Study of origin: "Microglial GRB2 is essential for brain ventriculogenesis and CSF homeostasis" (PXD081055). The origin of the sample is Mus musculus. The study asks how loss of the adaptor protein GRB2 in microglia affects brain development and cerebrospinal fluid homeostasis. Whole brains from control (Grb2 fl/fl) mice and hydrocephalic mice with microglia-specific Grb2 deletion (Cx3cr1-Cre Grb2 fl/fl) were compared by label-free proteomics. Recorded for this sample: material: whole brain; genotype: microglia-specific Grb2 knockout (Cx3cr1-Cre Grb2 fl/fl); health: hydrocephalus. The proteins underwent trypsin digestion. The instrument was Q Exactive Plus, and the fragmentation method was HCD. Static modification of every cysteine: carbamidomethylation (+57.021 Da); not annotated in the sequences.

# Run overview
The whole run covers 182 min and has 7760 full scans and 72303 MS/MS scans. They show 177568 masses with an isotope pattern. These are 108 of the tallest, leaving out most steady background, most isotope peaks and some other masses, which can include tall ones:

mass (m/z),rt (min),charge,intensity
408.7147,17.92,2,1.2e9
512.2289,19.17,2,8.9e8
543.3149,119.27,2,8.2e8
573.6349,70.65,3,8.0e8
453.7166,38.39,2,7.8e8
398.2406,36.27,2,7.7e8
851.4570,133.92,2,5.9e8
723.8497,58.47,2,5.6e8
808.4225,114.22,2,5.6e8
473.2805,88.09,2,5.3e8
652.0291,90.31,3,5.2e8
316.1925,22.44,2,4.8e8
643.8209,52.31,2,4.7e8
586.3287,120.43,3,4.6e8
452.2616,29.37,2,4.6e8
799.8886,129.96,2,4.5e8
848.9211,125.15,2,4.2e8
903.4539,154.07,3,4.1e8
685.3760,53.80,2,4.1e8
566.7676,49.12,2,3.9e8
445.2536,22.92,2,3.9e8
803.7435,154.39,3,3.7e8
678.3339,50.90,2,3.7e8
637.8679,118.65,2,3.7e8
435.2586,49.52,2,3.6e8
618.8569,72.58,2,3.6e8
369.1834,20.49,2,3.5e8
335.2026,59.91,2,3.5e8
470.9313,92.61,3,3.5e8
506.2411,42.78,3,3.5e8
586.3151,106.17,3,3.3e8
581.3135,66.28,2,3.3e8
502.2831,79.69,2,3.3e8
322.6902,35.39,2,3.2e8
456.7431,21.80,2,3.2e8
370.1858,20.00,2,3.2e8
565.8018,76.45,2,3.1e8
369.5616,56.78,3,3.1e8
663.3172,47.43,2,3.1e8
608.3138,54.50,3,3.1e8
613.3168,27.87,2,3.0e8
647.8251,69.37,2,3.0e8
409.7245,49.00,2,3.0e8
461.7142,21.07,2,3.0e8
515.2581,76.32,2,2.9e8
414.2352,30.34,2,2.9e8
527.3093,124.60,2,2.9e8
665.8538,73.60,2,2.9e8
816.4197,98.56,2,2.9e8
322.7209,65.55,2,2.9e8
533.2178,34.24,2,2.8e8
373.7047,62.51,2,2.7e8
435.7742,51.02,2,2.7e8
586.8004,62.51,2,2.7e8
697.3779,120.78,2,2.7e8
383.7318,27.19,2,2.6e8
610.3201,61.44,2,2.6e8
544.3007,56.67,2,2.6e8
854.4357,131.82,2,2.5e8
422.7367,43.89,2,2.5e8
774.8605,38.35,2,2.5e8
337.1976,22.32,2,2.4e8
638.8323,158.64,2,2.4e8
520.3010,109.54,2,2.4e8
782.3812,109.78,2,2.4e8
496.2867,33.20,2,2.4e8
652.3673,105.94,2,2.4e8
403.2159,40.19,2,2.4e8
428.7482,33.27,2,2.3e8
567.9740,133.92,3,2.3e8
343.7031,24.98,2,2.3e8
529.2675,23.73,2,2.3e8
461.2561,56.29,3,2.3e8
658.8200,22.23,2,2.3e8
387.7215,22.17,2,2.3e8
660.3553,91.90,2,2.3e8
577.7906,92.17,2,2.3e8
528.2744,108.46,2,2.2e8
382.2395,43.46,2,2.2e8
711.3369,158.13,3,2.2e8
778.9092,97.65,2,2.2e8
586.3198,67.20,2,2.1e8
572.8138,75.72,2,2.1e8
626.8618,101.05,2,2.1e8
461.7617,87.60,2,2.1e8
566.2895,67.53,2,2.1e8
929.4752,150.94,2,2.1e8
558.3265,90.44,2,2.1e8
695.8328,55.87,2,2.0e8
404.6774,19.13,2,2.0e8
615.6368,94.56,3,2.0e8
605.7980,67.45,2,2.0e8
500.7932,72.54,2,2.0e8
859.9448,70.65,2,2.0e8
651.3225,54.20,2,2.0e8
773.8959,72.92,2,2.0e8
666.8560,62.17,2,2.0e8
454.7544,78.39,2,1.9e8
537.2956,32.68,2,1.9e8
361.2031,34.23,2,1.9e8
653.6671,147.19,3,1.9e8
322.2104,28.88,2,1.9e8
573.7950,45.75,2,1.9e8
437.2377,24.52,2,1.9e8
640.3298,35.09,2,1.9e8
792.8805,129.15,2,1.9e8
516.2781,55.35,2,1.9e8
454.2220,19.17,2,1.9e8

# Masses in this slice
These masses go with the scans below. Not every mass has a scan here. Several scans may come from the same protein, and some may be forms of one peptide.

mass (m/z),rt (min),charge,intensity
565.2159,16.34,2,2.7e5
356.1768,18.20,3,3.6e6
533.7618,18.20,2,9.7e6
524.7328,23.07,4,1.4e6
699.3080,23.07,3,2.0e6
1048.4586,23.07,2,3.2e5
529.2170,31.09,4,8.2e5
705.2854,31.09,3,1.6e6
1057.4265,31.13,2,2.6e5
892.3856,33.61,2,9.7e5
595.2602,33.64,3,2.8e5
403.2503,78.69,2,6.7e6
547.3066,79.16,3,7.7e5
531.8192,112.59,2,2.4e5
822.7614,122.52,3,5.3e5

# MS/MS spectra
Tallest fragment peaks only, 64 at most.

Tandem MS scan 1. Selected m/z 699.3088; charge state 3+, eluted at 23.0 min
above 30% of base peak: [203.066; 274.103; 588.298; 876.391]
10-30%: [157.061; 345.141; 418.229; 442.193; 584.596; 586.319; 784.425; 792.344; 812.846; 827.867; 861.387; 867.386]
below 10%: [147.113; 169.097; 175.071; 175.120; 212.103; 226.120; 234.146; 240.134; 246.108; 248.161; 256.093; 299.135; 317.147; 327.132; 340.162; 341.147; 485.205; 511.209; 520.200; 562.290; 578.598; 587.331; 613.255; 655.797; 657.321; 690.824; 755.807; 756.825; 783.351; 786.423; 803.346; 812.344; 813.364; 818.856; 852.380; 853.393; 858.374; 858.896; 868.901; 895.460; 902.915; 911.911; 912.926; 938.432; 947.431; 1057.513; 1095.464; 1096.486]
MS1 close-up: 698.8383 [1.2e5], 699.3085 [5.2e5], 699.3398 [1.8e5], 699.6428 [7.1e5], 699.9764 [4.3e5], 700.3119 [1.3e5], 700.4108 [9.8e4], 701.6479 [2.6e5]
Ion assignments:
* 147.113 = y_1+ +K
* 234.146 = y_2+ +S
* 418.229 = y_4+ +PS
* 586.319 = y_6+ +PA
* 1057.513 = y_11+
* 756.825 = y_15++
* 792.344 = y_16++ +A
* 827.867 = y_17++ +A
* 876.391 = y_18++ +P
* 911.911 = y_19++ +A
* 947.431 = y_20++ +A
* 203.066 = b_2+ +SD
* 274.103 = b_3+ +A
* 345.141 = b_4+ +A
* 442.193 = b_5+ +P
* 520.200 = b_11++
* 755.807 = b_16++
* 783.351 = y_16-H2O++
* 818.856 = y_17-H2O++
* 867.386 = y_18-H2O++
* 902.915 = y_19-H2O++
* 938.432 = y_20-H2O++
* 256.093 = b_3-H2O+
* 327.132 = b_4-H2O+
* 175.071 = a_2+
* 246.108 = a_3+
* 317.147 = a_4+
* 169.097 = internal-AP
* 240.134 = internal-AAP
Shortlist:
1) SDAAPAASDSKPSSAEPAPSSK with a calcium ion in place of two protons (+37.947 Da) (unlocalised), probability 0.90

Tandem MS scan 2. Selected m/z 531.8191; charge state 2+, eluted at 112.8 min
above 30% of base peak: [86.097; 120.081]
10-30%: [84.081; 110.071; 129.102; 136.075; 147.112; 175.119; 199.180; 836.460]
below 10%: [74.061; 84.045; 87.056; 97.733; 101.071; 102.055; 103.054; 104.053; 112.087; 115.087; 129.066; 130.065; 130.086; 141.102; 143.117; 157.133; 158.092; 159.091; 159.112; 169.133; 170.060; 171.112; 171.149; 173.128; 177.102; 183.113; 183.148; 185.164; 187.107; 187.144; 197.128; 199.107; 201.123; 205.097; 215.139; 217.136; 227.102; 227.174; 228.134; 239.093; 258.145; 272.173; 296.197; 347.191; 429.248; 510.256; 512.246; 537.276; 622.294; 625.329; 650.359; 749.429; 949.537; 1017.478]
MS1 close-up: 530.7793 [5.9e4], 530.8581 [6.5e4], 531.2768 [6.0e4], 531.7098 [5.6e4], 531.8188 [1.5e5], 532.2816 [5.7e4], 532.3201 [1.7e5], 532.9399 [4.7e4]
Ion assignments:
* 175.119 = y_1+ +R
* 537.276 = y_4+ +QSF
* 650.359 = y_5+ +L
* 749.429 = y_6+ +V
* 836.460 = y_7+ +S
* 949.537 = y_8+ +L
* 227.174 = b_2+ +IL
* 158.092 = y_1-NH3+
* 296.197 = b_3-H2O+
* 199.180 = a_2+
* 159.112 = internal-SV-CO
* 173.128 = internal-LS-CO
* 183.113 = internal-LS-H2O
* 187.107 = internal-SV
* 201.123 = internal-LS
* 84.045 = Imm-Q-NH3
* 86.097 = Imm-L/I
* 101.071 = Imm-Q
* 112.087 = Imm-R-NH3
* 120.081 = Imm-F
Shortlist:
1) ILSVLQSFR, probability 0.99

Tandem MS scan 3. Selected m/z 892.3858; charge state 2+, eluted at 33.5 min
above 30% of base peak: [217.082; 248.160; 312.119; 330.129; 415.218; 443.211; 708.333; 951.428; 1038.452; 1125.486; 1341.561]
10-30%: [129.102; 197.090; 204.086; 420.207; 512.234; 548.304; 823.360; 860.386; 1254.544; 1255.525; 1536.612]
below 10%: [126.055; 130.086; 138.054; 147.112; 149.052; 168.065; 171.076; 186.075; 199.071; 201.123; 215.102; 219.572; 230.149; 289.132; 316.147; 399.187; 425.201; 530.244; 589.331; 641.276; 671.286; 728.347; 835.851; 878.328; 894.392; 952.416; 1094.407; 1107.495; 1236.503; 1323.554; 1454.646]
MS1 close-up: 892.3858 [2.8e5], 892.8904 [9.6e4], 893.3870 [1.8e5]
Ion assignments:
* 147.112 = y_1+ +K
* 248.160 = y_2+ +T
* 420.207 = y_4+ +GD
* 548.304 = y_5+ +K
* 708.333 = y_6+ +C
* 823.360 = y_7+ +D
* 894.392 = y_8+ +A
* 951.428 = y_9+ +G
* 1038.452 = y_10+ +S
* 1125.486 = y_11+ +S
* 1254.544 = y_12+ +E
* 1341.561 = y_13+ +S
* 671.286 = y_13++
* 1454.646 = y_14+ +I
* 835.851 = y_16++ +TD
* 215.102 = b_2+ +[+42.0106]-AT
* 330.129 = b_3+ +D
* 443.211 = b_4+ +I
* 530.244 = b_5+ +S
* 1536.612 = b_15+
* 129.102 = y_1-H2O+
* 130.086 = y_1-NH3+
* 230.149 = y_2-H2O+
* 1236.503 = y_12-H2O+
* 1323.554 = y_13-H2O+
* 197.090 = b_2-H2O+
* 312.119 = b_3-H2O+
* 425.201 = b_4-H2O+
* 512.234 = b_5-H2O+
* 641.276 = b_6-H2O+
* 415.218 = a_4+
* 199.071 = internal-TD-H2O
* 201.123 = internal-IS
* 217.082 = internal-TD
* 289.132 = internal-CK
Shortlist:
1) [+42.0106]-ATDISESSGADCKGDTK, probability 0.99

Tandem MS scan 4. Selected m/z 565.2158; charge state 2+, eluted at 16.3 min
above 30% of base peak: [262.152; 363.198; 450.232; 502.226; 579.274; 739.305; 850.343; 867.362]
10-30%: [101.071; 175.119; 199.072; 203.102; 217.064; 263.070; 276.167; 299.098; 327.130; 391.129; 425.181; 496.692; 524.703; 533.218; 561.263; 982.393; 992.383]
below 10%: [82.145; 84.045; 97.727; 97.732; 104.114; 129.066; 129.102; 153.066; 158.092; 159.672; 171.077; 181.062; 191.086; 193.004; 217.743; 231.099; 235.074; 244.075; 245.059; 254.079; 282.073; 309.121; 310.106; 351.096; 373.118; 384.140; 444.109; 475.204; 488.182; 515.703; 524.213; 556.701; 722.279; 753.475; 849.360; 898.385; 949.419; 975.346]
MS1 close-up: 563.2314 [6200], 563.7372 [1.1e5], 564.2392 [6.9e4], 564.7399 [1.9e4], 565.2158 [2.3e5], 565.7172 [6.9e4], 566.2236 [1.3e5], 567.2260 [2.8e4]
Ion assignments:
* 175.119 = y_1+ +R
* 276.167 = y_2+ +T
* 363.198 = y_3+ +S
* 450.232 = y_4+ +S
* 579.274 = y_5+ +E
* 739.305 = y_6+ +C
* 867.362 = y_7+ +Q
* 982.393 = y_8+ +D
* 263.070 = b_2+ +M[+15.9949]D
* 391.129 = b_3+ +Q
* 158.092 = y_1-NH3+
* 561.263 = y_5-H2O+
* 722.279 = y_6-NH3+
* 849.360 = y_7-H2O+
* 850.343 = y_7-NH3+
* 425.181 = y_7-H2O++
* 199.072 = b_2-CH4SO+
* 245.059 = b_2-H2O+
* 327.130 = b_3-CH4SO+
* 373.118 = b_3-H2O+
* 235.074 = a_2+
* 533.218 = precursor-CH4SO++
* 556.701 = precursor-NH3++
* 84.045 = Imm-E-H2O
* 101.071 = Imm-Q
Shortlist:
1) M[+15.9949]DQCESSTR, probability 0.99

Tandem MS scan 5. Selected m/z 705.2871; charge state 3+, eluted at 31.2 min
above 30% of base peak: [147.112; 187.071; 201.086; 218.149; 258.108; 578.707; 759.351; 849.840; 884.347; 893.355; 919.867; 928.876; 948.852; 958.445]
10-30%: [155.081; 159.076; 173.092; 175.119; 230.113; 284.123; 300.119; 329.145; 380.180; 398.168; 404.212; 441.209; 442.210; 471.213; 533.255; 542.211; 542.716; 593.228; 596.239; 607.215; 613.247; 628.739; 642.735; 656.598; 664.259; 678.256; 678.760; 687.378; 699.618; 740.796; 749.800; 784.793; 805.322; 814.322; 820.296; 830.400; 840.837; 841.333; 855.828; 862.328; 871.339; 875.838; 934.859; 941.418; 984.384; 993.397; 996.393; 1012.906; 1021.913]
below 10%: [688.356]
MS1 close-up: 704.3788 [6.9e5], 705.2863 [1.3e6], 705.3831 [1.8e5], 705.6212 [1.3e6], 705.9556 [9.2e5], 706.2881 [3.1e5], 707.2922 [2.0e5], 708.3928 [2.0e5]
Ion assignments:
* 147.112 = y_1+ +K
* 218.149 = y_2+ +A
* 404.212 = y_4+ +GE
* 533.255 = y_5+ +E
* 759.351 = y_7+ +PE
* 380.180 = y_7++
* 958.445 = y_10+ +GAA
* 814.322 = y_17++
* 849.840 = y_18++ +A
* 893.355 = y_19++ +S
* 928.876 = y_20++ +A
* 993.397 = y_21++ +E
* 1021.913 = y_22++ +G
* 258.108 = b_3+ +AGE
* 329.145 = b_4+ +A
* 442.210 = y_9-H2O++
* 941.418 = y_10-NH3+
* 471.213 = y_10-NH3++
* 805.322 = y_17-H2O++
* 840.837 = y_18-H2O++
* 841.333 = y_18-NH3++
* 884.347 = y_19-H2O++
* 919.867 = y_20-H2O++
* 984.384 = y_21-H2O++
* 1012.906 = y_22-H2O++
* 398.168 = b_5-H2O+
* 230.113 = a_3+
* 159.076 = internal-AS
* 173.092 = internal-EA-CO
* 187.071 = internal-GE
* 201.086 = internal-EA
* 542.211 = internal-PEEGE
* 613.247 = internal-PEEGEA
Shortlist:
1) AGEASAESTGAADGAAPEEGEAK plus a calcium ion in place of two protons (+37.947 Da), site not determined, probability 0.90

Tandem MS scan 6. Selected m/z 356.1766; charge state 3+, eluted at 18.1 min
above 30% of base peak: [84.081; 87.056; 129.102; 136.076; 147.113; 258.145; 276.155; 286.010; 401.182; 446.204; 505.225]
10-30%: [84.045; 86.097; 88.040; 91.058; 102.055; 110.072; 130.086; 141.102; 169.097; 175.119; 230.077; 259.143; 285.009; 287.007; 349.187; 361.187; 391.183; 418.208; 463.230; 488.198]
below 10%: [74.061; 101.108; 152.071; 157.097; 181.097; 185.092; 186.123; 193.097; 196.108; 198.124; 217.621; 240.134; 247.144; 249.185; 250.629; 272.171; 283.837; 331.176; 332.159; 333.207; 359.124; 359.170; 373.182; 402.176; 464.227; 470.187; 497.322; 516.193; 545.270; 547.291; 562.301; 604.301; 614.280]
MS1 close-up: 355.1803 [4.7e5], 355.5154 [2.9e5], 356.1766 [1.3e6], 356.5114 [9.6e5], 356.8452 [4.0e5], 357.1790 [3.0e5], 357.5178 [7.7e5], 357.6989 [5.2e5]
Ion assignments:
* 147.113 = y_1+ +K
* 74.061 = y_1++
* 276.155 = y_2+ +E
* 391.183 = y_3+ +D
* 505.225 = y_4+ +N
* 186.123 = b_2+ +KG
* 349.187 = b_3+ +Y
* 463.230 = b_4+ +N
* 562.301 = b_5+ +V
* 129.102 = y_1-H2O+
* 130.086 = y_1-NH3+
* 258.145 = y_2-H2O+
* 488.198 = y_4-NH3+
* 169.097 = b_2-NH3+
* 331.176 = b_3-H2O+
* 332.159 = b_3-NH3+
* 446.204 = b_4-NH3+
* 545.270 = b_5-NH3+
* 101.108 = a_1+
* 230.077 = internal-ND
* 84.045 = Imm-E-H2O
* 84.081 = Imm-K-NH3
* 87.056 = Imm-N
* 88.040 = Imm-D
* 102.055 = Imm-E
* 136.076 = Imm-Y
Shortlist:
1) KGYNVNDEK, probability 0.99

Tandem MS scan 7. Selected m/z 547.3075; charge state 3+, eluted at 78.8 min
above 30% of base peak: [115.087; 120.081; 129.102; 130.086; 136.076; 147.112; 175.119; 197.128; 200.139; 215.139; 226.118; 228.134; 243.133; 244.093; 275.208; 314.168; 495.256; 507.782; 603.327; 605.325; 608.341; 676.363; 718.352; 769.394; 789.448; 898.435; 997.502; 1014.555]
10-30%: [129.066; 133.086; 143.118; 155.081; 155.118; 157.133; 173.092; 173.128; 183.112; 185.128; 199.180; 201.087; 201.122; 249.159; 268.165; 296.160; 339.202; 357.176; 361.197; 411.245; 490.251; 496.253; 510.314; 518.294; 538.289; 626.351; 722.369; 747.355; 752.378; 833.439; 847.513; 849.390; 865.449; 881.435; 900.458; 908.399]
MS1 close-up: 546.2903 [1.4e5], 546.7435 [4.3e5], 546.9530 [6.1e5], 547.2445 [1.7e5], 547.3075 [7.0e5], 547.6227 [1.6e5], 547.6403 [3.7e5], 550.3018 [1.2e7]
Ion assignments:
* 147.112 = y_1+ +K
* 275.208 = y_2+ +K
* 518.294 = y_5+ +GAD
* 605.325 = y_6+ +S
* 676.363 = y_7+ +A
* 789.448 = y_8+ +L
* 1014.555 = y_10+ +PQ
* 507.782 = y_10++
* 626.351 = b_6+
* 129.102 = y_1-H2O+
* 130.086 = y_1-NH3+
* 296.160 = b_3-NH3+
* 495.256 = b_5-H2O+
* 608.341 = b_6-H2O+
* 314.168 = internal-ALE
* 339.202 = internal-LPQ
Shortlist:
1) QALEALPQLASGADKK, probability 0.90
Probably mixed in: AGDMDLEWR, charge 2, m/z 546.74; its peaks: b_2+ 129.066, y_1+ 175.119, b_3+ 244.093, y_2+ 361.197, y_4+ 603.327, y_5+ 718.352, y_6+ 849.390

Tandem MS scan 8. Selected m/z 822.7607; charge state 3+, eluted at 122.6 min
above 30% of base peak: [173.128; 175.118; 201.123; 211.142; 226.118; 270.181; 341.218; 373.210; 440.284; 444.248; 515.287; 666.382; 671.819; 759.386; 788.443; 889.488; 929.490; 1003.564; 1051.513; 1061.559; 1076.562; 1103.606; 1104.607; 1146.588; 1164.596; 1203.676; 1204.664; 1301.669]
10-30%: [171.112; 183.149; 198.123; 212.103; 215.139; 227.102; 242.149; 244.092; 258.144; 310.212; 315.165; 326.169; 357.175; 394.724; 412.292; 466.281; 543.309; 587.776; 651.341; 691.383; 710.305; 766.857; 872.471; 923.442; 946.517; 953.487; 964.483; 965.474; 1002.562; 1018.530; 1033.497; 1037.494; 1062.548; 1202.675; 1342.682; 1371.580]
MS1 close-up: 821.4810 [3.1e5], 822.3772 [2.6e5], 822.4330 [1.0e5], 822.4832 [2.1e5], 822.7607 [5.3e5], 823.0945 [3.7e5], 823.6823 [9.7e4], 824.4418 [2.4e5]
Ion assignments:
* 373.210 = y_3+ +PEK
* 444.248 = y_4+ +A
* 543.309 = y_5+ +V
* 759.386 = y_7+ +TD
* 872.471 = y_8+ +I
* 929.490 = y_9+ +G
* 1076.562 = y_10+ +F
* 1301.669 = y_12+ +PQ
* 651.341 = y_12++
* 201.123 = b_2+ +SL
* 315.165 = b_3+ +N
* 964.483 = b_9+
* 1051.513 = b_10+ +S
* 1164.596 = b_11+ +L
* 258.144 = y_2-H2O+
* 1033.497 = b_10-H2O+
* 1146.588 = b_11-H2O+
* 173.128 = a_2+
Shortlist:
1) SLNVDGLHQSLPQFGITDVAPEK picked at isotope +1, probability 0.99

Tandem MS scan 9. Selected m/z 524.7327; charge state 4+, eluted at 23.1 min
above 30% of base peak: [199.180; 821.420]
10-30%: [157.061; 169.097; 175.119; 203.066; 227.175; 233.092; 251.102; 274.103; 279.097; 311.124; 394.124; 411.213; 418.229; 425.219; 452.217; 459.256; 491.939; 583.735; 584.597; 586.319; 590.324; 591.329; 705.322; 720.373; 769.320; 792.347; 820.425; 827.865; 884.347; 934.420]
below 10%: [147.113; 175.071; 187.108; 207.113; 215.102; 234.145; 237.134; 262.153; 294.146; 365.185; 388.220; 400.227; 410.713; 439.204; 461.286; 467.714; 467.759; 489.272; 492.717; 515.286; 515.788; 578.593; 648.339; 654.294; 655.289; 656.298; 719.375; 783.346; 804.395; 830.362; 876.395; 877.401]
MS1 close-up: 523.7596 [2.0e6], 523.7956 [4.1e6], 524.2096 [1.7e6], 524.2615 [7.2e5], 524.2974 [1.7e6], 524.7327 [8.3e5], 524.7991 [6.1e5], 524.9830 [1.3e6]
Ion assignments:
* 147.113 = y_1+ +K
* 234.145 = y_2+ +S
* 418.229 = y_4+ +PS
* 586.319 = y_6+ +PA
* 792.347 = y_16++
* 827.865 = y_17++ +A
* 876.395 = y_18++ +P
* 584.597 = y_18+++
* 203.066 = b_2+ +SD
* 274.103 = b_3+ +A
* 783.346 = y_16-H2O++
* 492.717 = b_11-NH3++
* 175.071 = a_2+
Shortlist:
1) SDAAPAASDSKPSSAEPAPSSK with a calcium ion in place of two protons (+37.947 Da); the site is not settled, probability 0.40

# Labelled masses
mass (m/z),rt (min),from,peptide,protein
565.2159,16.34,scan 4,M[+15.9949]DQCESSTR,Aplp1
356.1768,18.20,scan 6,KGYNVNDEK,Basp1
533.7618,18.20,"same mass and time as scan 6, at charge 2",KGYNVNDEK,Basp1
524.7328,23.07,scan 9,SDAAPAASDSKPSSAEPAPSSK + a calcium ion in place of two protons (+37.947 Da) (site open) (only a guess),"Basp1, if the peptide is right"
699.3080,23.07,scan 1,"SDAAPAASDSKPSSAEPAPSSK plus a calcium ion in place of two protons (+37.947 Da), site not determined",Basp1
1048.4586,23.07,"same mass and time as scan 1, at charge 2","SDAAPAASDSKPSSAEPAPSSK and a calcium ion in place of two protons (+37.947 Da), position not fixed by the fragments",Basp1
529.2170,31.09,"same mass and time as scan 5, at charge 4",AGEASAESTGAADGAAPEEGEAK with a calcium ion in place of two protons (+37.947 Da) (unlocalised),Basp1
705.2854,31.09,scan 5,"AGEASAESTGAADGAAPEEGEAK plus a calcium ion in place of two protons (+37.947 Da), site not determined",Basp1
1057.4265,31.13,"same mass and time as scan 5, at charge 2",AGEASAESTGAADGAAPEEGEAK + a calcium ion in place of two protons (+37.947 Da) (site open),Basp1
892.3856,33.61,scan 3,[+42.0106]-ATDISESSGADCKGDTK,Denr
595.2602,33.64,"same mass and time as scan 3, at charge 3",[+42.0106]-ATDISESSGADCKGDTK,Denr
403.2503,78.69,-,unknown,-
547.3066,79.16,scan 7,QALEALPQLASGADKK,Exoc2
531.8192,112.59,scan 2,ILSVLQSFR,Kbtbd3
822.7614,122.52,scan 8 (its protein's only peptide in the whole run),SLNVDGLHQSLPQFGITDVAPEK picked at isotope +1,Ptprr (rests on one peptide)

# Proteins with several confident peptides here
- Scans 1, 5 and 6: 3 peptides of Brain acid soluble protein 1 (Basp1, Q91XV3). These scans cover residues 10-18, 124-146 and 160-181 of its 226 residues. Scan 9 may belong here too.